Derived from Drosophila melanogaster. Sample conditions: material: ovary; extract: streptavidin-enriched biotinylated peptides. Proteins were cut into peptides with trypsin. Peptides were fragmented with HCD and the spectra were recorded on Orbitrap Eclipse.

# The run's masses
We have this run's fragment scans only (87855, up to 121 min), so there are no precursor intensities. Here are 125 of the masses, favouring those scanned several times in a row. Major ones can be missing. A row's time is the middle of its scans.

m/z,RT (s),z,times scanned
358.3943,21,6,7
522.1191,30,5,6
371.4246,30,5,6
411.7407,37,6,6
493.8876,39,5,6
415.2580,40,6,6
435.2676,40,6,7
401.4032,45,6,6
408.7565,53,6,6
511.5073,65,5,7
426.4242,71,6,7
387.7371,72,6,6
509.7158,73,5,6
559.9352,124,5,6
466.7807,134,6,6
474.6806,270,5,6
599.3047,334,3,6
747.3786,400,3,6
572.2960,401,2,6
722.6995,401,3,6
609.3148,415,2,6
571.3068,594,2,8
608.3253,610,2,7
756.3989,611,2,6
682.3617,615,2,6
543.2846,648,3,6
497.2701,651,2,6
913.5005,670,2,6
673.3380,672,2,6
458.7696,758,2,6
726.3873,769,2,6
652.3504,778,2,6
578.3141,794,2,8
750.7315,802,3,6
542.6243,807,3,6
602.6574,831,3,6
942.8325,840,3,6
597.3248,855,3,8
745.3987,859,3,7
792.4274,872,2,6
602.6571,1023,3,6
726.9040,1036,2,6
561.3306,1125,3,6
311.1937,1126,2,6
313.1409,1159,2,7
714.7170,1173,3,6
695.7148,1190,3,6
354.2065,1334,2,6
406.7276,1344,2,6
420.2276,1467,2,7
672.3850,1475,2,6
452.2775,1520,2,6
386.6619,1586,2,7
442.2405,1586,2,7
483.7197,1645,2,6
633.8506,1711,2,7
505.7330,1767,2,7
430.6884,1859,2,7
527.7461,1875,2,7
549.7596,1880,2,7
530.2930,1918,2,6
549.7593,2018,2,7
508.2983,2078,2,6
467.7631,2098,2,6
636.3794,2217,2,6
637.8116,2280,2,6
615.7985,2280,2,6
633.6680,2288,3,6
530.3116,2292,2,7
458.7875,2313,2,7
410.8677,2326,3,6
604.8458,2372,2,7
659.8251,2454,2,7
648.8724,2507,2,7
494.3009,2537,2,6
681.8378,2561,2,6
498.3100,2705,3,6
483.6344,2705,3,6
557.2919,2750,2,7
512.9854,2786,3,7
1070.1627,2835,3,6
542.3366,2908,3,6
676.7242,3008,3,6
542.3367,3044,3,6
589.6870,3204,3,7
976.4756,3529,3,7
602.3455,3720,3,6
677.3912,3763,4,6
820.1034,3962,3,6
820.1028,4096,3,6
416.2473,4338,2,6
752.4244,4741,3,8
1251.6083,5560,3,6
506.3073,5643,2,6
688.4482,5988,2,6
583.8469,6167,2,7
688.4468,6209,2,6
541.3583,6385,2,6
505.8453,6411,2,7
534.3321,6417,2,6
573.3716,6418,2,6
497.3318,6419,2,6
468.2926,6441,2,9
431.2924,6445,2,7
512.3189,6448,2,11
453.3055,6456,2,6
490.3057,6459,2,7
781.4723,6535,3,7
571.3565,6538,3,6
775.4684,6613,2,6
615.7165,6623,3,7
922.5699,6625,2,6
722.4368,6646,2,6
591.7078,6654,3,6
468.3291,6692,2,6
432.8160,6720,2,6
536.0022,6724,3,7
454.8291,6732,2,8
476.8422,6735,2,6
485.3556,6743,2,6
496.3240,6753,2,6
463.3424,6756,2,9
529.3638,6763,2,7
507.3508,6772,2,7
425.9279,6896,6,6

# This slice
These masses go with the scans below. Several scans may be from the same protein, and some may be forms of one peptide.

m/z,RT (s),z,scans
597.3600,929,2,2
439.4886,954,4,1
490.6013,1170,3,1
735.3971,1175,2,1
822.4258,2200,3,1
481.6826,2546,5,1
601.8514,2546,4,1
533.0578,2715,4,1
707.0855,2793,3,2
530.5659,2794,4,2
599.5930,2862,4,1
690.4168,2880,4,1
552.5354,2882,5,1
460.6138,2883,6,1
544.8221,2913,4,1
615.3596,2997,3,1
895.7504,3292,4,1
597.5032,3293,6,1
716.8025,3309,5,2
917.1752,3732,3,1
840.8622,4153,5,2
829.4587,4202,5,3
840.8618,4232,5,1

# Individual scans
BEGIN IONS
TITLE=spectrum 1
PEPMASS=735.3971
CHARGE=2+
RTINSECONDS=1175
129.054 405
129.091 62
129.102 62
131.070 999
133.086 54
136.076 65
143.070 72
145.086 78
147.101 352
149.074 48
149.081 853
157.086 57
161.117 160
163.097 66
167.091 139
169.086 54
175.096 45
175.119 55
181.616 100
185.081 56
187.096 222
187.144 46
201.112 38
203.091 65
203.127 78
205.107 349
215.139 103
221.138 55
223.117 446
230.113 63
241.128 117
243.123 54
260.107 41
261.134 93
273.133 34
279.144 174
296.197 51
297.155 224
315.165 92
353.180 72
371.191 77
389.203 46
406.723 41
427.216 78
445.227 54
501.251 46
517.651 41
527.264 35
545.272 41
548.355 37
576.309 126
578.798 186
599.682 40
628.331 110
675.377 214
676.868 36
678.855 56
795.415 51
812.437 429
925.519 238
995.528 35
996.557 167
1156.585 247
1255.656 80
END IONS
Peaks accounted for: y1 +R (175.119), y5 (576.309), y6 +V (675.377), y7 +H (812.437), y7^2 (406.723), y8 +L (925.519), y9 +A (996.557), y10 +C[+57.0215] (1156.585), y10^2 (578.798), y11 +V (1255.656), y11^2 (628.331), y12^2 +T (678.855), b2 +LT (215.139), b5 +VC[+57.0215]A (545.272), b7 +LH (795.415), b9 +VT (995.528), b3-18 (296.197), b5-18 (527.264), b7-18^2 (389.203), a2 (187.144)
Possible sequences:
  LTVC[+57.0215]ALHVTQTAR (0.99)
From: Large ribosomal subunit protein eL18 (RpL18, Q9VS34)

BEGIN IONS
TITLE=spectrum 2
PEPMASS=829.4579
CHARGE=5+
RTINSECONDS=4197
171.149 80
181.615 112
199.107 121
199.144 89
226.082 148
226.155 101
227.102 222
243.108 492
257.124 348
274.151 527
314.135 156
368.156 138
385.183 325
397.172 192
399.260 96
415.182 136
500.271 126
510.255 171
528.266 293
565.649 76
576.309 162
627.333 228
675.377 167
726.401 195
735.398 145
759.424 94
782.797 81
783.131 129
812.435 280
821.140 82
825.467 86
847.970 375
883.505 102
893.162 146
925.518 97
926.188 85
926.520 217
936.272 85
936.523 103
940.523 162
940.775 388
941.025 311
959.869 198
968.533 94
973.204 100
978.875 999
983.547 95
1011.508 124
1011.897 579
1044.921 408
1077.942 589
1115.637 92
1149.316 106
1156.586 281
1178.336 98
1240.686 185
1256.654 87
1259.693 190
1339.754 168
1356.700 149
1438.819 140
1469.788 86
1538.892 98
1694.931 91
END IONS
Against scan 1, this peptide measures about 2673.47 Da heavier. Shared peaks include that scan's y5, y6, y7, y8 and y10.
Peaks accounted for: y5 (576.309), y6 +V (675.377), y7 +H (812.435), y8 +L (925.518), y10 +C[+57.0215]A (1156.586), y12 +TV (1356.700), y13 +L (1469.788), y13^2 (735.398), y15 +PK (1694.931), y15^2 (847.970), y15^3 (565.649), y21^3 (782.797), y22^3 +D (821.140), y24^3 +TD (893.162), y25^3 +V (926.188), y26^3 +T (959.869), y27^3 +G (978.875), y28^3 +V (1011.897), y29^3 +V (1044.921), y30^3 +V (1077.942), y31^3 +I (1115.637), y32^3 +T (1149.316), y33^3 +S (1178.336), b3 +AAN (257.124), b4 +Q (385.183), b10 (1011.508), b4-17 (368.156), int VV-28 (171.149), int PE-28 (199.107), int VV (199.144), int PK (226.155), int PE (227.102), int NQ (243.108), int PES (314.135), int PEST (415.182), int PESTI (528.266), int PESTIV (627.333), y21^3 iso1 (783.131), y25^3 iso1 (926.520)
Possible sequences:
  AANQPESTIVVVGTVTDDARLLVVPKLTVC[+57.0215]ALHVTQTAR (0.99)
From: Large ribosomal subunit protein eL18 (RpL18, Q9VS34)

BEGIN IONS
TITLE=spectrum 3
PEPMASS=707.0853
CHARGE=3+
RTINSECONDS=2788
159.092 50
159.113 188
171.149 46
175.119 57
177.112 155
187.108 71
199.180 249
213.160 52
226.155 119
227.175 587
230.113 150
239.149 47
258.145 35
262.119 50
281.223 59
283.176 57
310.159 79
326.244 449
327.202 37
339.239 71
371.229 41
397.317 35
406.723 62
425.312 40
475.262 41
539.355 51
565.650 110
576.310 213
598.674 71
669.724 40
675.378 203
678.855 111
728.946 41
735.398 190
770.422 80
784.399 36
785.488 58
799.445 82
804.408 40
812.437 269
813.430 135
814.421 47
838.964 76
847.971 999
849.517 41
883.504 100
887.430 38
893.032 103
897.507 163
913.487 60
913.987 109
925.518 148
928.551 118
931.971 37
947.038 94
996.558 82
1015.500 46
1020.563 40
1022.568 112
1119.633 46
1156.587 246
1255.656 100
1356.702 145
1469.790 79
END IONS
Compared with scan 1, this peptide measures about 649.45 Da heavier. Shared peaks include scan 1's y6, y7, y7^2, y8, y9, y10, y11 and y12^2.
Peaks accounted for: y1 +R (175.119), y4 +QTA (475.262), y5 +T (576.310), y6 +V (675.378), y7 +H (812.437), y7^2 (406.723), y8 +L (925.518), y9 +A (996.558), y10 +C[+57.0215] (1156.587), y11 +V (1255.656), y12 +T (1356.702), y12^2 (678.855), y13 +L (1469.790), y13^2 (735.398), y14^2 +K (799.445), y15^2 +P (847.971), y16^2 +V (897.507), y16^3 (598.674), y17^2 +V (947.038), b2 +LL (227.175), b3 +V (326.244), b4 +V (425.312), y15-18^2 (838.964), b17-18^2 (928.551), a2 (199.180), a4 (397.317), int LV (213.160), int PK (226.155), int TQ (230.113), int PKL (339.239), int PKLTV (539.355)
Possible sequences:
  LLVVPKLTVC[+57.0215]ALHVTQTAR (0.99)
From: Large ribosomal subunit protein eL18 (RpL18, Q9VS34)

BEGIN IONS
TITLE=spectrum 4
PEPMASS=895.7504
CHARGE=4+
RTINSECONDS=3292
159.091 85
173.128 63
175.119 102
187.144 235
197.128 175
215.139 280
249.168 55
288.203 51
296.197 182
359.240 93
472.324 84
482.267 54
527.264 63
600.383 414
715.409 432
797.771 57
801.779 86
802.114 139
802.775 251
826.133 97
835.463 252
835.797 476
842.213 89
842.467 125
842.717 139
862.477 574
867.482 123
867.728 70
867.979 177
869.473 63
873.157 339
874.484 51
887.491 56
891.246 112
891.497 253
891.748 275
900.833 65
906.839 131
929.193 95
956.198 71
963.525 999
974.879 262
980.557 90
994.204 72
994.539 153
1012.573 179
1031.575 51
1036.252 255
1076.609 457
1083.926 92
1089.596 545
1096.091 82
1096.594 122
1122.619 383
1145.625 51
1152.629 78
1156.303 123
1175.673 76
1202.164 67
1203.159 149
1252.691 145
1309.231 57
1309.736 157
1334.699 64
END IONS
Peaks accounted for: y1 +R (175.119), y2 +L (288.203), y3 +A (359.240), y4 +L (472.324), y5 +Q (600.383), y6 +D (715.409), y7 +F (862.477), y8 +T (963.525), y8^2 (482.267), y9 +L (1076.609), y10 +V (1175.673), y25^3 (929.193), y26^3 +H (974.879), y27^3 +L (1012.573), y28^3 +A (1036.252), y29^3 +C[+57.0215] (1089.596), y30^3 +V (1122.619), y30^4 (842.213), y31^3 +T (1156.303), y31^4 (867.482), b2 +LT (215.139), b22^2 (1203.159), b23^2 +V (1252.691), b23^3 (835.463), b24^2 +L (1309.231), b24^3 (873.157), b25^3 +T (906.839), b27^3 +FD (994.204), b2-18 (197.128), b3-18 (296.197), b5-18 (527.264), a2 (187.144), p-18^4 (891.246), p-17^4 (891.497), b23^3 iso1 (835.797), y30^4 iso1 (842.467), y30^4 iso2 (842.717), y31^4 iso1 (867.728), y31^4 iso2 (867.979), p-17^4 iso1 (891.748), b27^3 iso1 (994.539), b24^2 iso1 (1309.736)
Possible sequences:
  LTVC[+57.0215]ALHVTQTARERILKAGGEVLTFDQLALR (0.99)
From: Large ribosomal subunit protein eL18 (RpL18, Q9VS34)

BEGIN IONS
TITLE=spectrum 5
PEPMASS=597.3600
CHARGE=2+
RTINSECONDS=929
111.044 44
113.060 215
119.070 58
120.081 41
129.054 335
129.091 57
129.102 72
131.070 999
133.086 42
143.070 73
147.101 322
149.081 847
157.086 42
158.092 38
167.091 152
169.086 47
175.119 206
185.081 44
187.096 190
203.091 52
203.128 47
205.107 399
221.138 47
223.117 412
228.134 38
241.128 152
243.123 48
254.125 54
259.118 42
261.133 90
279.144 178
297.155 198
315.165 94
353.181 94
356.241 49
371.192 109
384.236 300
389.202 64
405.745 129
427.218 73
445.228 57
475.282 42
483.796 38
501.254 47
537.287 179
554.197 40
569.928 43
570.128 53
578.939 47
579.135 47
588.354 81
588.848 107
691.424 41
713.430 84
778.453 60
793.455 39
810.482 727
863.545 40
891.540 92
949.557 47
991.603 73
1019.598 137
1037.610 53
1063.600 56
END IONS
Peaks accounted for: y1 +R (175.119), y6 (713.430), y7 +P (810.482), y7^2 (405.745), y8^2 +R (483.796), b2 +IN (228.134), b3 +R (384.236), b6 +PPL (691.424), b7 +S (778.453), b8 +L (891.540), b9 +Q (1019.598), y1-17 (158.092), y7-17 (793.455), y8-17 (949.557), y8-17^2 (475.282), y9-17 (1063.600), a3 (356.241), a8 (863.545), a9 (991.603), p-18^2 (588.354), p-17^2 (588.848)
Possible sequences:
  INRPPLSLQR (0.99)
From: Large ribosomal subunit protein eL18 (RpL18, Q9VS34)

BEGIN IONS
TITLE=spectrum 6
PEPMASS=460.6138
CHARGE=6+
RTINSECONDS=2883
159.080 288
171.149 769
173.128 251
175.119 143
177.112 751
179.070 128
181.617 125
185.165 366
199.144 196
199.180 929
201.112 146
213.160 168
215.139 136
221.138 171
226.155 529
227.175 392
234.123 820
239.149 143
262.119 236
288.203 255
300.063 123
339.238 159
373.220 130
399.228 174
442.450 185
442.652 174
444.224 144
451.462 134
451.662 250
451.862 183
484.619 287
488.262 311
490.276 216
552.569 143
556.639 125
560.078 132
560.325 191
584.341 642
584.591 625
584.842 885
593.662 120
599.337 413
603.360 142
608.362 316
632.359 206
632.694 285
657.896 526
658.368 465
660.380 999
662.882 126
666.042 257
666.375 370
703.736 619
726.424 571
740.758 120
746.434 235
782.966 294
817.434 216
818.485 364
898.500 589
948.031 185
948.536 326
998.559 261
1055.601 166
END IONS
Against scan 3, the neutral mass is about 639.41 Da heavier. Recurring here: scan 3's b2. Moved by the same mass, divided by the ion's charge: scan 3's y7^2 to 726.424 (y12^2 here), y12^2 to 998.559 (y17^2 here).
Peaks accounted for: y10^2 (608.362), y11^2 +V (657.896), y12^2 +H (726.424), y12^3 (484.619), y13^2 +L (782.966), y14^2 +A (818.485), y15^2 +C[+57.0215] (898.500), y15^3 (599.337), y16^2 +V (948.031), y16^3 (632.359), y17^2 +T (998.559), y17^3 (666.042), y18^3 +L (703.736), y19^3 +K (746.434), b2 +LL (227.175), a2 (199.180), int PKL (339.238), int VC[+57.0215]AL (444.224), y16^3 iso1 (632.694), y17^3 iso1 (666.375), y16^2 iso1 (948.536)
Possible sequences:
  LLVVPKLTVC[+57.0215]ALHVTQTARERILK (0.90)
From: Large ribosomal subunit protein eL18 (RpL18, Q9VS34)

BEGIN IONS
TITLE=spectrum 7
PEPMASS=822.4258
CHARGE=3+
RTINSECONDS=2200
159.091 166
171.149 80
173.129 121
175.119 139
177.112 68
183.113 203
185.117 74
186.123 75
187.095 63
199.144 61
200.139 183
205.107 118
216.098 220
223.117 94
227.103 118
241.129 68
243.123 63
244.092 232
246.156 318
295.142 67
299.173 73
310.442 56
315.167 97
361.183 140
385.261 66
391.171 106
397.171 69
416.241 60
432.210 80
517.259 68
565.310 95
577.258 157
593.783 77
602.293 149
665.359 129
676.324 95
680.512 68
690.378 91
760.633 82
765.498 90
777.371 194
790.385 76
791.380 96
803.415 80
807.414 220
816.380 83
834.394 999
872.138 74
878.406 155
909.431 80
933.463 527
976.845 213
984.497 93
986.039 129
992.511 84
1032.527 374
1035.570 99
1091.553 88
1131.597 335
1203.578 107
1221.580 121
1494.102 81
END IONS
Peaks accounted for: y1 +R (175.119), y2 +A (246.156), y3 +D (361.183), y5 +TD (577.258), y6 +V (676.324), y7 +T (777.371), y8 +G (834.394), y9 +V (933.463), y10 +V (1032.527), y11 +V (1131.597), b2 +FF (295.142), b5 +KAA (565.310), b7 +NQ (807.414), b9^2 +PE (517.259), b11 +ST (1221.580), y8-18 (816.380), b7-17 (790.385), b11-18 (1203.578), b11-18^2 (602.293), int VV-28 (171.149), int VV (199.144), int KA (200.139), int PE (227.103)
Possible sequences:
  FFKAANQPESTIVVVGTVTDDAR (0.99)
From: Large ribosomal subunit protein eL18 (RpL18, Q9VS34)

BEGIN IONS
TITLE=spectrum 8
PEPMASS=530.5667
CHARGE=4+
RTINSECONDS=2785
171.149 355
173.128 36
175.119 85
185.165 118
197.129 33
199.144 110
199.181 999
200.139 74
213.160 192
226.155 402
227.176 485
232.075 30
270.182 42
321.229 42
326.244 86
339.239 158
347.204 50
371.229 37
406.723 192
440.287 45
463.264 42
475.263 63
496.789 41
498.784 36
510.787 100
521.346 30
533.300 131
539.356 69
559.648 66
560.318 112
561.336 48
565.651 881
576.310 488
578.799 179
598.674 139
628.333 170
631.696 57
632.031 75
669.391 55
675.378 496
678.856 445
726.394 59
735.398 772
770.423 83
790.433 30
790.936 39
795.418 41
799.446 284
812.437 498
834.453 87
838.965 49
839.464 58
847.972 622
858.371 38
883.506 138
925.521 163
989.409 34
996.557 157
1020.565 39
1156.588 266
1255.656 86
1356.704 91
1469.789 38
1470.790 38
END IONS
The same neutral mass as scan 3, in a different charge state and at about the same time. The peaks in common include that scan's y11, y12, y12^2, y13, y13^2, y14^2, y15^2 and y16^3.
Peaks accounted for: y1 +R (175.119), y3 +TA (347.204), y4 +Q (475.263), y5 +T (576.310), y6 +V (675.378), y7 +H (812.437), y7^2 (406.723), y8 +L (925.521), y8^2 (463.264), y9 +A (996.557), y9^2 (498.784), y10 +C[+57.0215] (1156.588), y10^2 (578.799), y11 +V (1255.656), y11^2 (628.333), y12 +T (1356.704), y12^2 (678.856), y13 +L (1469.789), y13^2 (735.398), y14^2 +K (799.446), y14^3 (533.300), y15^2 +P (847.972), y15^3 (565.651), y16^3 +V (598.674), y17^3 +V (631.696), y18^3 +L (669.391), b2 +LL (227.176), b3 +V (326.244), y7-17 (795.418), y13-18^2 (726.394), y14-18^2 (790.433), y14-17^2 (790.936), y15-18^2 (838.965), y15-17^2 (839.464), a2 (199.181), int VV-28 (171.149), int LV-28 (185.165), int VP (197.129), int VV (199.144), int LV (213.160), int PK (226.155), int C[+57.0215]A (232.075), int PKL (339.239), int PKLT (440.287), int PKLTV (539.356), y17^3 iso1 (632.031), y13 iso1 (1470.790)
Possible sequences:
  LLVVPKLTVC[+57.0215]ALHVTQTAR (0.99)
From: Large ribosomal subunit protein eL18 (RpL18, Q9VS34)

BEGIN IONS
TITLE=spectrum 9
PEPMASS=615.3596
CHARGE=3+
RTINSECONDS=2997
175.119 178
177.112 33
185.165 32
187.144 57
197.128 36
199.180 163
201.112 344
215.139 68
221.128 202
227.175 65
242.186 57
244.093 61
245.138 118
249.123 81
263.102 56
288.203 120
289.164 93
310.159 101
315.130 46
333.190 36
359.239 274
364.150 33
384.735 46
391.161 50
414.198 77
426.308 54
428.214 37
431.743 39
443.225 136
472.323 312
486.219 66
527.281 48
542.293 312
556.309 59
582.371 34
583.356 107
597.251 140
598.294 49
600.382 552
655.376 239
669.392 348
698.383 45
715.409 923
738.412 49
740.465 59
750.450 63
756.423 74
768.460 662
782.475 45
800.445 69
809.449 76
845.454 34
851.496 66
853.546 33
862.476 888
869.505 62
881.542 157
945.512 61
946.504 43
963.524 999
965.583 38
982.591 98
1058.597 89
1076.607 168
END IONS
Compared with scan 4, this peptide measures about 1735.92 Da lighter. The peaks in common include scan 4's y2, y3, y4, y5, y6, y7, y8 and y9. Moved by the same mass, divided by the ion's charge: that scan's b23^2 to 384.735 (b8^2 here).
Peaks accounted for: y1 +R (175.119), y2 +L (288.203), y3 +A (359.239), y4 +L (472.323), y5 +Q (600.382), y6 +D (715.409), y7 +F (862.476), y7^2 (431.743), y8 +T (963.524), y9 +L (1076.607), y15^2 (809.449), b2 +IL (227.175), b4 +KA (426.308), b7 +GGE (669.392), b8 +V (768.460), b8^2 (384.735), b9 +L (881.542), b10 +T (982.591), y5-17 (583.356), y6-17 (698.383), y7-17 (845.454), y8-18 (945.512), y8-17 (946.504), y9-18 (1058.597), y15-18^2 (800.445), b8-18 (750.450), a2 (199.180), a8 (740.465), a9 (853.546), int LT-28 (187.144), int LT-18 (197.128), int LT (215.139), int TF-28 (221.128), int LK (242.186), int DQ (244.093), int TF (249.123), int FD (263.102), int AGGE (315.130), int TFD (364.150), int FDQ (391.161), int DQLA (428.214)
Possible sequences:
  ILKAGGEVLTFDQLALR (0.99)
From: Large ribosomal subunit protein eL18 (RpL18, Q9VS34)

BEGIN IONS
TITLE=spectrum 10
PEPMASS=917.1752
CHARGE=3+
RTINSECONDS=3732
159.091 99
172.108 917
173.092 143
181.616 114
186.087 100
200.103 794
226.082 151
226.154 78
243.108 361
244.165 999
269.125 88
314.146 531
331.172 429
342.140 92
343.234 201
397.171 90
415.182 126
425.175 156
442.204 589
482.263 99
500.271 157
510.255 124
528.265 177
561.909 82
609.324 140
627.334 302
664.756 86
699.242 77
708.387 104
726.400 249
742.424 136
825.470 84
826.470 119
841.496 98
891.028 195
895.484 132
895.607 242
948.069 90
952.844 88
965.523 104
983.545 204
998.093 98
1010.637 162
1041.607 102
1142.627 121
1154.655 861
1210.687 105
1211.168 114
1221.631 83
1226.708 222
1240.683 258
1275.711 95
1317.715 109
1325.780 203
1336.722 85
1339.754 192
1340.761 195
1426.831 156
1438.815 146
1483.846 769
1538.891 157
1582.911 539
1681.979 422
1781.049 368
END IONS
Peaks accounted for: y2 +PK (244.165), y3 +V (343.234), y8 (895.607), y9 +D (1010.637), y11 +TD (1226.708), y12 +V (1325.780), y13 +T (1426.831), y14 +G (1483.846), y14^2 (742.424), y15 +V (1582.911), y16 +V (1681.979), y16^2 (841.496), y17 +V (1781.049), y17^2 (891.028), y19^2 +TI (998.093), y20^2 +S (1041.607), y22^2 +PE (1154.655), y24^2 +NQ (1275.711), b2 +[+57.0215]-AA (200.103), b3 +N (314.146), b4 +Q (442.204), y2-18 (226.154), b4-17 (425.175), a2 (172.108), int AN (186.087), int NQ (243.108), int PEST (415.182), int PESTI (528.265), int PESTIV (627.334)
Possible sequences:
  [+57.0215]-AANQPESTIVVVGTVTDDARLLVVPK (0.65)
From: Large ribosomal subunit protein eL18 (RpL18, Q9VS34), if the peptide is right

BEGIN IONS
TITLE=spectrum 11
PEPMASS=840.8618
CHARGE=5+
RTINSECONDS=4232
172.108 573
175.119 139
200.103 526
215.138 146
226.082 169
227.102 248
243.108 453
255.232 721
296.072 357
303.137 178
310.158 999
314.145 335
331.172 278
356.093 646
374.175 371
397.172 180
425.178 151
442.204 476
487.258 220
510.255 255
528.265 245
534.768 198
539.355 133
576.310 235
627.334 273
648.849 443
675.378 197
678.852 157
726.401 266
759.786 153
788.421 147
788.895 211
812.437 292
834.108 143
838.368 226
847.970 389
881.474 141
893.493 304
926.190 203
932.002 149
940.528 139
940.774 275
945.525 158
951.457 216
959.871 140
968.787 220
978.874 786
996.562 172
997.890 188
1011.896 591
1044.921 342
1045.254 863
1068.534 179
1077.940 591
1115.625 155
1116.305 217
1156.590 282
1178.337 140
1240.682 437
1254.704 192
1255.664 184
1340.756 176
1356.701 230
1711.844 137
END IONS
Relative to scan 2, this peptide measures about 57.02 Da heavier. The peaks in common include scan 2's y15^2, y25^3, y26^3, y27^3, y28^3, y29^3, y30^3 and y33^3. Moved by the same mass: scan 2's b3 to 314.145, b4 to 442.204, b10 to 1068.534.
Peaks accounted for: y1 +R (175.119), y5 (576.310), y6 +V (675.378), y7 +H (812.437), y9 +AL (996.562), y10 +C[+57.0215] (1156.590), y11 +V (1255.664), y12 +T (1356.701), y12^2 (678.852), y15^2 +PKL (847.970), y25^3 (926.190), y26^3 +T (959.871), y27^3 +G (978.874), y28^3 +V (1011.896), y29^3 +V (1044.921), y30^3 +V (1077.940), y33^3 +STI (1178.337), b2 +[+57.0215]-AA (200.103), b3 +N (314.145), b4 +Q (442.204), b10 (1068.534), y13-18^2 (726.401), b4-17 (425.178), b8-18 (838.368), b9-18 (951.457), a2 (172.108), int TI (215.138), int PE (227.102), int NQ (243.108), int PESTI (528.265), int PKLTV (539.355), int PESTIV (627.334), y29^3 iso1 (1045.254)
Possible sequences:
  [+57.0215]-AANQPESTIVVVGTVTDDARLLVVPKLTVC[+57.0215]ALHVTQTAR (0.65)
From: Large ribosomal subunit protein eL18 (RpL18, Q9VS34), if the peptide is right

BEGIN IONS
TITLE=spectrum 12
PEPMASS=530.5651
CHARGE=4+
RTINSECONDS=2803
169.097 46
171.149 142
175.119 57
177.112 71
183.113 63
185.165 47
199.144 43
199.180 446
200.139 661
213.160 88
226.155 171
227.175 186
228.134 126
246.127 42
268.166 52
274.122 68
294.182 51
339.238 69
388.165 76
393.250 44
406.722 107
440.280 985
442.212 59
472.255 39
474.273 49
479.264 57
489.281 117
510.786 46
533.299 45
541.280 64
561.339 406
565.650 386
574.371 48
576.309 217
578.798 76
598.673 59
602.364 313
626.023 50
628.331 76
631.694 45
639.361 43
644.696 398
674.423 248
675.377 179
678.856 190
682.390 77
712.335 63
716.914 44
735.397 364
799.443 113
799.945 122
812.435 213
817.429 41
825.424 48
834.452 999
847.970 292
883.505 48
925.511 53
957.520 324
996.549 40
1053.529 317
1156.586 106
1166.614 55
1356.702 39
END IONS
The same neutral mass as scan 3, at another charge and at about the same time. Shared peaks include that scan's y9, y10, y12, y12^2, y13^2, y14^2, y15^2 and y16^3.
Peaks accounted for: y1 +R (175.119), y5 (576.309), y6 +V (675.377), y7 +H (812.435), y7^2 (406.722), y9 +AL (996.549), y10 +C[+57.0215] (1156.586), y10^2 (578.798), y11^2 +V (628.331), y12 +T (1356.702), y12^2 (678.856), y13^2 +L (735.397), y14^2 +K (799.443), y14^3 (533.299), y15^2 +P (847.970), y15^3 (565.650), y16^3 +V (598.673), y17^3 +V (631.694), b2 +LL (227.175), a2 (199.180), int PKL (339.238), y14^2 iso1 (799.945)
Possible sequences:
  LLVVPKLTVC[+57.0215]ALHVTQTAR (0.99)
From: Large ribosomal subunit protein eL18 (RpL18, Q9VS34)

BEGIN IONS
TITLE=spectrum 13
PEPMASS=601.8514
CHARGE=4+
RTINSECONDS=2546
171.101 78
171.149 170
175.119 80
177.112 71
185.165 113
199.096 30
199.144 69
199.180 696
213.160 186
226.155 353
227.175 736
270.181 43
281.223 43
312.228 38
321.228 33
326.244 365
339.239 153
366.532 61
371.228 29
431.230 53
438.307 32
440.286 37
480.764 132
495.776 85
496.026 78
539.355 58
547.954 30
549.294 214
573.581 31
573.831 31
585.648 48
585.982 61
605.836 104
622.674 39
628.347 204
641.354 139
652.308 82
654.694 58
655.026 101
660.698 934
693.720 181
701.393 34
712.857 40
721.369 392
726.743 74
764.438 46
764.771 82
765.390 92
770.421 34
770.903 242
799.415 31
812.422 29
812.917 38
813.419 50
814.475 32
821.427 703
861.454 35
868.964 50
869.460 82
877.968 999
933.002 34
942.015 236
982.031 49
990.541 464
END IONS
Compared with scan 8, this peptide measures about 285.14 Da heavier. Recurring here: that scan's b2, b3 and y1. Shifted by that mass, divided by the ion's charge: that scan's y5 to 861.454 (y7 here), y7^2 to 549.294 (y9^2 here), y8^2 to 605.836 (y10^2 here), y9^2 to 641.354 (y11^2 here), y10^2 to 721.369 (y12^2 here).
Peaks accounted for: y1 +R (175.119), y7 (861.454), y7^2 (431.230), y8^2 +V (480.764), y9^2 +H (549.294), y9^3 (366.532), y10^2 +L (605.836), y11^2 +A (641.354), y12^2 +C[+57.0215] (721.369), y13^2 +V (770.903), y14^2 +T (821.427), y14^3 (547.954), y15^2 +L (877.968), y15^3 (585.648), y16^2 +K (942.015), y16^3 (628.347), y17^2 +P (990.541), y17^3 (660.698), y18^3 +V (693.720), y19^3 +V (726.743), y20^3 +L (764.438), y20^4 (573.581), b2 +LL (227.175), b3 +V (326.244), y12-17^2 (712.857), y14-18^2 (812.422), y14-17^2 (812.917), y15-18^2 (868.964), y15-17^2 (869.460), y17-17^2 (982.031), a2 (199.180), int VV-28 (171.149), int LV-28 (185.165), int VV (199.144), int LV (213.160), int PK (226.155), int LVV (312.228), int PKL (339.239), int VPKL (438.307), int PKLT (440.286), int PKLTV (539.355), y20^4 iso1 (573.831), y15^3 iso1 (585.982), y20^3 iso1 (764.771), y14-17^2 iso1 (813.419)
Possible sequences:
  LLVVPKLTVC[+57.0215]ALHVTQTARER (0.99)
From: Large ribosomal subunit protein eL18 (RpL18, Q9VS34)

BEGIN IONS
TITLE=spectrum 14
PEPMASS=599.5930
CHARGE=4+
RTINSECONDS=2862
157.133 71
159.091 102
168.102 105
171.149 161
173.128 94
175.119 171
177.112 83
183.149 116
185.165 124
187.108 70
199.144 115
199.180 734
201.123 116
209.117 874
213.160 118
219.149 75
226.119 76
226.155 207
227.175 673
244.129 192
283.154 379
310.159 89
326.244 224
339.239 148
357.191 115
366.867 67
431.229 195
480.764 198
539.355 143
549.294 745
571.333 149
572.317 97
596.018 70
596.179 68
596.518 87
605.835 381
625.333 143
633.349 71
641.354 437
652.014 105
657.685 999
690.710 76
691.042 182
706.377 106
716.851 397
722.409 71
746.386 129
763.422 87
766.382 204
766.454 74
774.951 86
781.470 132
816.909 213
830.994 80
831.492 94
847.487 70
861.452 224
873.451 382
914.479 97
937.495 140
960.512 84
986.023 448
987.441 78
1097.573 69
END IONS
Relative to scan 13, the neutral mass is about 9.03 Da lighter. Shared peaks include that scan's b3, y1, y7, y7^2, y8^2, y9^2, y10^2 and y11^2. Moved by the same mass, divided by the ion's charge: scan 13's y12^2 to 716.851, y13^2 to 766.382, y14^2 to 816.909, y15^2 to 873.451, y16^2 to 937.495.
Peaks accounted for: y1 +R (175.119), y7 (861.452), y7^2 (431.229), y8 +V (960.512), y8^2 (480.764), y9 +H (1097.573), y9^2 (549.294), y10^2 +L (605.835), y11^2 +A (641.354), y12^2 +C[+47.9847] (716.851), y13^2 +V (766.382), y14^2 +T (816.909), y15^2 +L (873.451), y16^2 +K (937.495), y16^3 (625.333), y17^2 +P (986.023), y17^3 (657.685), y18^3 +V (690.710), b2 +LL (227.175), b3 +V (326.244), a2 (199.180), int VV-28 (171.149), int TV-28 (173.128), int LV-28 (185.165), int VV (199.144), int TV (201.123), int LV (213.160), int PK (226.155), int PKL (339.239), int ARE (357.191), int PKLTV (539.355), y18^3 iso1 (691.042)
Possible sequences:
  LLVVPKLTVC[+47.9847]ALHVTQTARER (0.90)
From: Large ribosomal subunit protein eL18 (RpL18, Q9VS34)

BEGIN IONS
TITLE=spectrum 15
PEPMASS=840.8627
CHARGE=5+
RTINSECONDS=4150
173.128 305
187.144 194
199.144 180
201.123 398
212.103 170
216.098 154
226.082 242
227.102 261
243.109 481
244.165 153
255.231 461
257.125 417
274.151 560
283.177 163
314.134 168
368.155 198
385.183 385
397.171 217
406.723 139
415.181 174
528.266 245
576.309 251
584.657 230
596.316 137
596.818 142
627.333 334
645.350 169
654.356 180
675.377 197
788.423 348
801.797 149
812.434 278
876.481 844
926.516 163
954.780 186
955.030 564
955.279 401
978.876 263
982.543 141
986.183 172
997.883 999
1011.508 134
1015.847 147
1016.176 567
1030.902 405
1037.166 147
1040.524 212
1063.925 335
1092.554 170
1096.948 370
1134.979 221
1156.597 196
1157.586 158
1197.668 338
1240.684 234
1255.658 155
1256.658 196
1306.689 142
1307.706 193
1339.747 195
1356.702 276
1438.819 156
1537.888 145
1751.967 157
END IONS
Peaks accounted for: y5 (576.309), y6 +V (675.377), y7 +H (812.434), y7^2 (406.723), y10 +C[+57.0215]AL (1156.597), y11 +V (1255.658), y12 +T (1356.702), y15 +PK[+57.0215]L (1751.967), y15^2 (876.481), y15^3 (584.657), y21^3 (801.797), y26^3 (978.876), y27^3 +G (997.883), y28^3 +V (1030.902), y29^3 +V (1063.925), y30^3 +V (1096.948), b3 +AAN (257.125), b4 +Q (385.183), b10 (1011.508), b28^3 (982.543), b4-17 (368.155), b11-18 (1092.554), int PES (314.134), int PEST (415.181), int PESTI (528.266), int PESTIV (627.333), y11 iso1 (1256.658)
Possible sequences:
  AANQPESTIVVVGTVTDDARLLVVPK[+57.0215]LTVC[+57.0215]ALHVTQTAR (0.40)
From: Large ribosomal subunit protein eL18 (RpL18, Q9VS34), if the peptide is right

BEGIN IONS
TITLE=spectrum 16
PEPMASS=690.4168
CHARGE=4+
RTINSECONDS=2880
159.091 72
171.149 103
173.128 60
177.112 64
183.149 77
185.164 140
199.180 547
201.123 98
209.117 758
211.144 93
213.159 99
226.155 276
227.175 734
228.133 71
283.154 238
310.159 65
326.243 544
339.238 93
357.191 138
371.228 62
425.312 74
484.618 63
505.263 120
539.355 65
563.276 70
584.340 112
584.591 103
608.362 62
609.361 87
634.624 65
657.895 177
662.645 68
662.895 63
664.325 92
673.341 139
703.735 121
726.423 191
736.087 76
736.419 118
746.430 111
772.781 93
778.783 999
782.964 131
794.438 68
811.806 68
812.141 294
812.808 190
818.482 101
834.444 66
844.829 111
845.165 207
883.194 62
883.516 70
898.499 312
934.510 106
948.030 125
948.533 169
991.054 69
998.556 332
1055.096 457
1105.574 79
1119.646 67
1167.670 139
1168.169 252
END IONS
Same neutral mass as scan 6, in a different charge state and at about the same time. Shared peaks include that scan's y12^3, y13^2, y14^2, y15^2, y16^2, y17^2, y18^3 and y19^3.
Peaks accounted for: y10^2 (608.362), y11^2 +V (657.895), y12^2 +H (726.423), y12^3 (484.618), y13^2 +L (782.964), y14^2 +A (818.482), y15^2 +C[+57.0215] (898.499), y16^2 +V (948.030), y17^2 +T (998.556), y18^2 +L (1055.096), y18^3 (703.735), y19^3 +K (746.430), y20^2 +P (1167.670), y20^3 (778.783), y21^3 +V (811.806), y22^3 +V (844.829), b2 +LL (227.175), b3 +V (326.243), b4 +V (425.312), a2 (199.180), int TV-28 (173.128), int LV-28 (185.164), int TV (201.123), int LV (213.159), int PK (226.155), int PKL (339.238), int PKLTV (539.355), y22^3 iso1 (845.165), y16^2 iso1 (948.533), y20^2 iso1 (1168.169)
Possible sequences:
  LLVVPKLTVC[+57.0215]ALHVTQTARERILK (0.99)
From: Large ribosomal subunit protein eL18 (RpL18, Q9VS34)

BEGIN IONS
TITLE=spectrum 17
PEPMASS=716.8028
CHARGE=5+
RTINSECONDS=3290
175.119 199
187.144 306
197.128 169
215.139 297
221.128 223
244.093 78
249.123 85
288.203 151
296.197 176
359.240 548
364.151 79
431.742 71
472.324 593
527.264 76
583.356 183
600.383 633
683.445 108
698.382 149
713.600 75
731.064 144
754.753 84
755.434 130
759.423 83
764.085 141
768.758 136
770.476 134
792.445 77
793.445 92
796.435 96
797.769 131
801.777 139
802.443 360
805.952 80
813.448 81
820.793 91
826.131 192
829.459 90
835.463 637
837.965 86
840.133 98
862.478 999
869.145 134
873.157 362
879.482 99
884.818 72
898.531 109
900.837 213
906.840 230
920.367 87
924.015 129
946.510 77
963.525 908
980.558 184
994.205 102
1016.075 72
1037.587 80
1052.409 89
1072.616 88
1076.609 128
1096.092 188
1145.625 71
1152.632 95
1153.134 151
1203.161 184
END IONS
The same neutral mass as scan 4, in a different charge state and at about the same time. Recurring here: scan 4's y1, y2, y3, y4, y5, y7, y8 and y9.
Peaks accounted for: y1 +R (175.119), y2 +L (288.203), y3 +A (359.240), y4 +L (472.324), y5 +Q (600.383), y7 +FD (862.478), y7^2 (431.742), y8 +T (963.525), y9 +L (1076.609), b2 +LT (215.139), b21^3 (759.423), b22^2 +E (1203.161), b22^3 (802.443), b23^3 +V (835.463), b24^3 +L (873.157), b25^3 +T (906.840), b27^3 +FD (994.205), y5-17 (583.356), y6-17 (698.382), b2-18 (197.128), b3-18 (296.197), b5-18 (527.264), b18-17^2 (1037.587), b19-18^2 (1072.616), a2 (187.144), int TF-28 (221.128), int DQ (244.093), int TF (249.123), int TFD (364.151)
Possible sequences:
  LTVC[+57.0215]ALHVTQTARERILKAGGEVLTFDQLALR (0.90)
From: Large ribosomal subunit protein eL18 (RpL18, Q9VS34)

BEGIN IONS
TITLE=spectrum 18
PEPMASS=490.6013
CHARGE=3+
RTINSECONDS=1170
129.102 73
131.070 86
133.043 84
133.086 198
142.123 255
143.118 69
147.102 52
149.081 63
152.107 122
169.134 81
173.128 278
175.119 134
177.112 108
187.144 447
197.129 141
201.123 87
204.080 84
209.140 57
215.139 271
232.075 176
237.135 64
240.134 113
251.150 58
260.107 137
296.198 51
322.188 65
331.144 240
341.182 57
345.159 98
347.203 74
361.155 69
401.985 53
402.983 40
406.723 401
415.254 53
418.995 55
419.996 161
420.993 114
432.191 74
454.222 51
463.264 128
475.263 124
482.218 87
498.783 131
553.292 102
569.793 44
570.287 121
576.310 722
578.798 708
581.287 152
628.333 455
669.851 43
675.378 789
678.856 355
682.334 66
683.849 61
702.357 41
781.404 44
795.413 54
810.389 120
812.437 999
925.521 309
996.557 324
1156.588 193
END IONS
Same neutral mass as scan 1, at another charge and at about the same time. Shared peaks include scan 1's y7, y7^2, y8, y9, y10, y10^2, y11^2 and y12^2.
Peaks accounted for: y1 +R (175.119), y3 +TA (347.203), y4 +Q (475.263), y5 +T (576.310), y6 +V (675.378), y7 +H (812.437), y7^2 (406.723), y8 +L (925.521), y8^2 (463.264), y9 +A (996.557), y9^2 (498.783), y10 +C[+57.0215] (1156.588), y10^2 (578.798), y11^2 +V (628.333), y12^2 +T (678.856), b2 +LT (215.139), b7 (795.413), y10-18^2 (569.793), y10-17^2 (570.287), y12-18^2 (669.851), b2-18 (197.129), b3-18 (296.198), b10-18^2 (553.292), a2 (187.144), int TV-28 (173.128), int TV (201.123), int C[+57.0215]A-28 (204.080), int HV-28 (209.140), int C[+57.0215]A (232.075), int HV (237.135), int LH (251.150), int VC[+57.0215] (260.107), int ALH (322.188), int VC[+57.0215]A (331.144), int C[+57.0215]AL (345.159), int TVC[+57.0215] (361.155), int TVC[+57.0215]A (432.191), int C[+57.0215]ALH (482.218), immonium C(cam) (133.043)
Possible sequences:
  LTVC[+57.0215]ALHVTQTAR (0.99)
From: Large ribosomal subunit protein eL18 (RpL18, Q9VS34)

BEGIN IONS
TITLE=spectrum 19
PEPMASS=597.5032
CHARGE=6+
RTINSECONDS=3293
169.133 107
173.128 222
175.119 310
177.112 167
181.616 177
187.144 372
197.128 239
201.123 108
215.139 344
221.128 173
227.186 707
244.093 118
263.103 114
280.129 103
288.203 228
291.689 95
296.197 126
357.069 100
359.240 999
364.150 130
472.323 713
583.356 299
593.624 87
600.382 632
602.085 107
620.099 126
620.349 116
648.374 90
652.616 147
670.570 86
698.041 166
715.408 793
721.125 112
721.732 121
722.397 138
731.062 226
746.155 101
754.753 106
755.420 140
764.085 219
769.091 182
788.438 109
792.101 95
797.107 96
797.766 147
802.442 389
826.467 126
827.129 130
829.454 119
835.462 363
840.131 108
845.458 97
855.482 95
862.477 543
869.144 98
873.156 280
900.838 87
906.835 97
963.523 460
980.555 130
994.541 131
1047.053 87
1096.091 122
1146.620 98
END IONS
Same neutral mass as scan 17, at another charge and at about the same time. The peaks in common include scan 17's b25^3, y1, y2, y3, y4, y5, y7 and y8.
Peaks accounted for: y1 +R (175.119), y2 +L (288.203), y3 +A (359.240), y4 +L (472.323), y5 +Q (600.382), y6 +D (715.408), y7 +F (862.477), y8 +T (963.523), b2 +LT (215.139), b22^3 (802.442), b23^3 +V (835.462), b24^3 +L (873.156), b25^3 +T (906.835), y5-17 (583.356), y7-17 (845.458), b2-18 (197.128), b3-18 (296.197), a2 (187.144), int TV-28 (173.128), int TV (201.123), int DQ (244.093), int FD (263.103), int TFD (364.150)
Possible sequences:
  LTVC[+57.0215]ALHVTQTARERILKAGGEVLTFDQLALR (0.90)
From: Large ribosomal subunit protein eL18 (RpL18, Q9VS34)

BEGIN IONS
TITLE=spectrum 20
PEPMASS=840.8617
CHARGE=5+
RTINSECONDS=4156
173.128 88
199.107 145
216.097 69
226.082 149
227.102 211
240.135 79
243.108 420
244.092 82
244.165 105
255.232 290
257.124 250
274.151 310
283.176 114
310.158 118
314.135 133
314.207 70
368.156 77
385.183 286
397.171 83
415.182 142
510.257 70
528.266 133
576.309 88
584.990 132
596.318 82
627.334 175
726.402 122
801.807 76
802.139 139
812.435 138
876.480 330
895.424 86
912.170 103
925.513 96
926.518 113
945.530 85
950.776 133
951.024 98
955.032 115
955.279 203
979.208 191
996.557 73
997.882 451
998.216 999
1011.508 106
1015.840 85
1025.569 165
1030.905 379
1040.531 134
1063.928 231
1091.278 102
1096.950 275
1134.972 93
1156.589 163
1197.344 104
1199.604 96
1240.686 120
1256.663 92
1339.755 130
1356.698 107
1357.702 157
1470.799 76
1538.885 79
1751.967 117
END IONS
Peaks accounted for: y5 (576.309), y7 +HV (812.435), y8 +L (925.513), y9 +A (996.557), y10 +C[+57.0215] (1156.589), y12 +TV (1356.698), y15 +PK[+57.0215]L (1751.967), y15^2 (876.480), y21^3 (801.807), y24^3 +TDD (912.170), y27^3 +GTV (997.882), y28^3 +V (1030.905), y29^3 +V (1063.928), y30^3 +V (1096.950), y33^3 +STI (1197.344), b3 +AAN (257.124), b4 +Q (385.183), b10 (1011.508), b4-17 (368.156), int PES (314.135), int TIV (314.207), int PEST (415.182), int PESTI (528.266), int PESTIV (627.334), y21^3 iso1 (802.139), y8 iso1 (926.518), y27^3 iso1 (998.216), y12 iso1 (1357.702)
Possible sequences:
  AANQPESTIVVVGTVTDDARLLVVPK[+57.0215]LTVC[+57.0215]ALHVTQTAR (0.35)
From: Large ribosomal subunit protein eL18 (RpL18, Q9VS34), if the peptide is right

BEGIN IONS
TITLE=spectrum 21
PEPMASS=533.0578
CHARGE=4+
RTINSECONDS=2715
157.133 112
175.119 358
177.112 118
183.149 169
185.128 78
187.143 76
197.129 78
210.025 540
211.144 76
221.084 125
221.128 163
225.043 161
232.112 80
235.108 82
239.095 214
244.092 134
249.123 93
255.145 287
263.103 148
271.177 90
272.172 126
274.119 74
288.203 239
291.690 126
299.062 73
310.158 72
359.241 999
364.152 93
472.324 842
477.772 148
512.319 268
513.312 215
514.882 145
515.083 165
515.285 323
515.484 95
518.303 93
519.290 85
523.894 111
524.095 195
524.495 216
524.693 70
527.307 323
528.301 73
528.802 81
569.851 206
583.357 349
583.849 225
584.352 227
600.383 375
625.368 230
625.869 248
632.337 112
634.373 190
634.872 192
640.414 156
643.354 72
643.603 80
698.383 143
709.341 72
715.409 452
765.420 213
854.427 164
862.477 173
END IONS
Relative to scan 9, the neutral mass is about 285.15 Da heavier. The peaks in common include scan 9's y1, y2, y3, y4, y5, y6 and y7. Shifted by that mass, divided by the ion's charge: that scan's b2 to 512.319 (b4 here), b8^2 to 527.307 (b10^2 here).
Peaks accounted for: y1 +R (175.119), y2 +L (288.203), y3 +A (359.241), y4 +L (472.324), y5 +Q (600.383), y6 +D (715.409), y7 +F (862.477), b4 (512.319), b5 +K (640.414), b9^2 (477.772), b10^2 +V (527.307), b11^2 +L (583.849), b12^2 +T (634.373), b14^2 +FD (765.420), y2-17 (271.177), y5-17 (583.357), y6-17 (698.383), b10-18^2 (518.303), b12-18^2 (625.368), p-17^4 (528.802), int LA-28 (157.133), int LA (185.128), int TF-28 (221.128), int FD-28 (235.108), int DQ (244.092), int TF (249.123), int FD (263.103), int TFD (364.152), b11^2 iso1 (584.352), b12-18^2 iso1 (625.869), b12^2 iso1 (634.872)
Possible sequences:
  ERILKAGGEVLTFDQLALR (0.99)
From: Large ribosomal subunit protein eL18 (RpL18, Q9VS34)

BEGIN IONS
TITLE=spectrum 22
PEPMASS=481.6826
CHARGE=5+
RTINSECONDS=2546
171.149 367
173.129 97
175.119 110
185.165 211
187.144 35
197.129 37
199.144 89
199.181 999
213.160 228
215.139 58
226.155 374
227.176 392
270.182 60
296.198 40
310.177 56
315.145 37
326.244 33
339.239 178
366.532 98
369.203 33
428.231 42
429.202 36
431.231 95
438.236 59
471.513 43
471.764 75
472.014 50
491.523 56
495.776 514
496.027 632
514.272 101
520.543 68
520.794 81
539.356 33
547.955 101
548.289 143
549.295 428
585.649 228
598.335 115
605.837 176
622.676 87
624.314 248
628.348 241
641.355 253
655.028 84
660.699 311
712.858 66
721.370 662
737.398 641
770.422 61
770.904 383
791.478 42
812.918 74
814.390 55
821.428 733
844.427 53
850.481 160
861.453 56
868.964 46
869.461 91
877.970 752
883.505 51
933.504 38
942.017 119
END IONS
Same neutral mass as scan 13, in a different charge state and at about the same time. Shared peaks include that scan's y13^2, y14^2, y14^3, y15^2, y15^3, y16^2, y16^3 and y17^3.
Peaks accounted for: y1 +R (175.119), y7 (861.453), y7^2 (431.231), y9^2 +HV (549.295), y9^3 (366.532), y10^2 +L (605.837), y11^2 +A (641.355), y12^2 +C[+57.0215] (721.370), y13^2 +V (770.904), y13^3 (514.272), y14^2 +T (821.428), y14^3 (547.955), y15^2 +L (877.970), y15^3 (585.649), y16^2 +K (942.017), y16^3 (628.348), y17^3 +P (660.699), b2 +LL (227.176), b3 +V (326.244), y7-17 (844.427), y8-18^2 (471.764), y12-17^2 (712.858), y14-17^2 (812.918), y15-18^2 (868.964), y15-17^2 (869.461), y16-17^2 (933.504), a2 (199.181), int VV-28 (171.149), int LV-28 (185.165), int LT-28 (187.144), int VP (197.129), int VV (199.144), int LV (213.160), int LT (215.139), int PK (226.155), int VVP (296.198), int PKL (339.239), int PKLTV (539.356), y14^3 iso1 (548.289)
Possible sequences:
  LLVVPKLTVC[+57.0215]ALHVTQTARER (0.99)
From: Large ribosomal subunit protein eL18 (RpL18, Q9VS34)

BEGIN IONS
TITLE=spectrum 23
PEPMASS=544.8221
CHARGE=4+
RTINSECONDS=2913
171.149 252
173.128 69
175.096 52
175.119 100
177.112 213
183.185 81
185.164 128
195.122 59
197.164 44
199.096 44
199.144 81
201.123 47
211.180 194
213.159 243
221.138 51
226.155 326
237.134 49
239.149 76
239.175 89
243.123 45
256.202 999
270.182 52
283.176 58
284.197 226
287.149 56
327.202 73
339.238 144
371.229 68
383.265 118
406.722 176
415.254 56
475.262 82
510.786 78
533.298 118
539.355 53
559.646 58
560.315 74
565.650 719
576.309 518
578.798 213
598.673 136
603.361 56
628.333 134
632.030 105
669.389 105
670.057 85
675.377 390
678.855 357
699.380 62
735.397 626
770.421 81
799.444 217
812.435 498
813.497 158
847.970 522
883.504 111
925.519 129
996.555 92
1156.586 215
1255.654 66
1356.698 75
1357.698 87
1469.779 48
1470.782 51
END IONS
Relative to scan 8, the neutral mass is about 57.02 Da heavier. Shared peaks include that scan's y13, y13^2, y14^2, y14^3, y15^2, y15^3, y16^3 and y18^3. Shifted by that mass: that scan's b2 to 284.197, b3 to 383.265.
Peaks accounted for: y1 +R (175.119), y4 +QTA (475.262), y5 +T (576.309), y6 +V (675.377), y7 +H (812.435), y7^2 (406.722), y8 +L (925.519), y9 +A (996.555), y10 +C[+57.0215] (1156.586), y10^2 (578.798), y11 +V (1255.654), y11^2 (628.333), y12 +T (1356.698), y12^2 (678.855), y13 +L (1469.779), y13^2 (735.397), y14^2 +K (799.444), y14^3 (533.298), y15^2 +P (847.970), y15^3 (565.650), y16^3 +V (598.673), y18^3 +LV (669.389), b2 +[+57.0215]-LL (284.197), b3 +V (383.265), a2 (256.202), int VV-28 (171.149), int TV-28 (173.128), int LV-28 (185.164), int VV (199.144), int TV (201.123), int LV (213.159), int PK (226.155), int HV (237.134), int PKL (339.238), int PKLTV (539.355), int PKLTVC[+57.0215] (699.380), y12 iso1 (1357.698), y13 iso1 (1470.782)
Possible sequences:
  [+57.0215]-LLVVPKLTVC[+57.0215]ALHVTQTAR (0.65)
From: Large ribosomal subunit protein eL18 (RpL18, Q9VS34), if the peptide is right

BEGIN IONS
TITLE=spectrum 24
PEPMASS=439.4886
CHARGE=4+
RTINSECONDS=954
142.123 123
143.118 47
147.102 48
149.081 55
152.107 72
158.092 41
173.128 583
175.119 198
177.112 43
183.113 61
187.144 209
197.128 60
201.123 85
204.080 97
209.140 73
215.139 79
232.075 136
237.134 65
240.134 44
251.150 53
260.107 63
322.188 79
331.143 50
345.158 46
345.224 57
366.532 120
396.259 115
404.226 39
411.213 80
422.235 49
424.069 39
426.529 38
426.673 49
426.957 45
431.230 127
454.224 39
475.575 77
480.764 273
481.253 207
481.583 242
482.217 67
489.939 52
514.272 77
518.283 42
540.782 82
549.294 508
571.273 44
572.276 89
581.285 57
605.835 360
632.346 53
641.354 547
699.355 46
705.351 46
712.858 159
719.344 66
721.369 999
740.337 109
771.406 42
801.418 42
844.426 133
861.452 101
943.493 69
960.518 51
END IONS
Relative to scan 18, the neutral mass is about 285.14 Da heavier. Shared peaks include scan 18's b2 and y1. Shifted by that mass, divided by the ion's charge: that scan's y3 to 632.346 (y5 here), y5 to 861.452 (y7 here), y6 to 960.518 (y8 here), y7^2 to 549.294 (y9^2 here), y8^2 to 605.835 (y10^2 here).
Peaks accounted for: y1 +R (175.119), y5 (632.346), y7 +TQ (861.452), y7^2 (431.230), y8 +V (960.518), y8^2 (480.764), y9^2 +H (549.294), y9^3 (366.532), y10^2 +L (605.835), y10^3 (404.226), y11^2 +A (641.354), y12^2 +C[+57.0215] (721.369), y12^3 (481.253), y13^3 +V (514.272), b2 +LT (215.139), y1-17 (158.092), y7-17 (844.426), y8-17 (943.493), y9-17^2 (540.782), y12-17^2 (712.858), b2-18 (197.128), a2 (187.144), int TV-28 (173.128), int TV-18 (183.113), int TV (201.123), int C[+57.0215]A-28 (204.080), int HV-28 (209.140), int C[+57.0215]A (232.075), int HV (237.134), int LH (251.150), int VC[+57.0215] (260.107), int ALH (322.188), int VC[+57.0215]A (331.143), int C[+57.0215]AL (345.158), int C[+57.0215]ALH (482.217), y12^3 iso1 (481.583)
Possible sequences:
  LTVC[+57.0215]ALHVTQTARER (0.99)
From: Large ribosomal subunit protein eL18 (RpL18, Q9VS34)

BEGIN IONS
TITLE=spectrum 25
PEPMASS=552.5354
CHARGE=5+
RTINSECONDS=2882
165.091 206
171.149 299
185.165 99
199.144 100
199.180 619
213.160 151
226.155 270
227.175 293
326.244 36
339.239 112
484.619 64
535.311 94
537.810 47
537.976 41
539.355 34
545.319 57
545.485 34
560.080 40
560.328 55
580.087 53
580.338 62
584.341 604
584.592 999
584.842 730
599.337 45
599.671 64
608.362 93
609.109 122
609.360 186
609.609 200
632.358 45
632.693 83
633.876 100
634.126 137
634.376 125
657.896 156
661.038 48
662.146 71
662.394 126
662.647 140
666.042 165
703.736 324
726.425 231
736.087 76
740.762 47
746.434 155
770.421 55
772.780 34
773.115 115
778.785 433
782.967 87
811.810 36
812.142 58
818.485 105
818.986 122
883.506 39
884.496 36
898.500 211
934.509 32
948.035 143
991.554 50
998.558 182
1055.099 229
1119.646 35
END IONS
Same neutral mass as scan 6, at another charge and at about the same time. The peaks in common include that scan's y15^2, y15^3, y16^2, y16^3, y17^2, y17^3, y18^3 and y19^3.
Peaks accounted for: y10^2 (608.362), y11^2 +V (657.896), y12^2 +H (726.425), y12^3 (484.619), y13^2 +L (782.967), y14^2 +A (818.485), y15^2 +C[+57.0215] (898.500), y15^3 (599.337), y16^2 +V (948.035), y16^3 (632.358), y17^2 +T (998.558), y17^3 (666.042), y18^2 +L (1055.099), y18^3 (703.736), y19^3 +K (746.434), y20^3 +P (778.785), y21^3 +V (811.810), b2 +LL (227.175), b3 +V (326.244), a2 (199.180), int PKL (339.239), int PKLTV (539.355), y15^3 iso1 (599.671), y16^3 iso1 (632.693), y21^3 iso1 (812.142), y14^2 iso1 (818.986)
Possible sequences:
  LLVVPKLTVC[+57.0215]ALHVTQTARERILK (0.99)
From: Large ribosomal subunit protein eL18 (RpL18, Q9VS34)

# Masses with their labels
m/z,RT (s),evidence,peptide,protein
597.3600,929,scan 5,INRPPLSLQR,RpL18
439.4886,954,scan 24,LTVC[+57.0215]ALHVTQTARER,RpL18
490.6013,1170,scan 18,LTVC[+57.0215]ALHVTQTAR,RpL18
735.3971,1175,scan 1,LTVC[+57.0215]ALHVTQTAR,RpL18
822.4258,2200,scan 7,FFKAANQPESTIVVVGTVTDDAR,RpL18
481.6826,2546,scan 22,LLVVPKLTVC[+57.0215]ALHVTQTARER,RpL18
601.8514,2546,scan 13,LLVVPKLTVC[+57.0215]ALHVTQTARER,RpL18
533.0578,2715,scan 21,ERILKAGGEVLTFDQLALR,RpL18
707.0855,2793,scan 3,LLVVPKLTVC[+57.0215]ALHVTQTAR,RpL18
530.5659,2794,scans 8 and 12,LLVVPKLTVC[+57.0215]ALHVTQTAR,RpL18
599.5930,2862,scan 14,LLVVPKLTVC[+47.9847]ALHVTQTARER,RpL18
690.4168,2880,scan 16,LLVVPKLTVC[+57.0215]ALHVTQTARERILK,RpL18
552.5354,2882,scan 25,LLVVPKLTVC[+57.0215]ALHVTQTARERILK,RpL18
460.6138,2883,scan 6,LLVVPKLTVC[+57.0215]ALHVTQTARERILK,RpL18
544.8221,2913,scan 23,[+57.0215]-LLVVPKLTVC[+57.0215]ALHVTQTAR (uncertain),"RpL18, if the peptide is right"
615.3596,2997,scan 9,ILKAGGEVLTFDQLALR,RpL18
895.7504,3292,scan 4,LTVC[+57.0215]ALHVTQTARERILKAGGEVLTFDQLALR,RpL18
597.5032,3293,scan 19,LTVC[+57.0215]ALHVTQTARERILKAGGEVLTFDQLALR,RpL18
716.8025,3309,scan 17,LTVC[+57.0215]ALHVTQTARERILKAGGEVLTFDQLALR,RpL18
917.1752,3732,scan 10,[+57.0215]-AANQPESTIVVVGTVTDDARLLVVPK (uncertain),"RpL18, if the peptide is right"
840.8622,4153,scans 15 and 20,AANQPESTIVVVGTVTDDARLLVVPK[+57.0215]LTVC[+57.0215]ALHVTQTAR (only a guess),"RpL18, if the peptide is right"
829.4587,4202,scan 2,AANQPESTIVVVGTVTDDARLLVVPKLTVC[+57.0215]ALHVTQTAR,RpL18
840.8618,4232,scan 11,[+57.0215]-AANQPESTIVVVGTVTDDARLLVVPKLTVC[+57.0215]ALHVTQTAR (uncertain),"RpL18, if the peptide is right"

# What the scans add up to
- Scans 1, 2, 3, 4, 5, 6, 7, 8, 9, 12, 13, 14, 16, 17, 18, 19, 21, 22, 24 and 25: 11 peptides of Large ribosomal subunit protein eL18 (RpL18, Q9VS34). These scans cover residues 56-65 and 69-129 of its 188 residues. Scans 10, 11, 15, 20 and 23 may belong here too.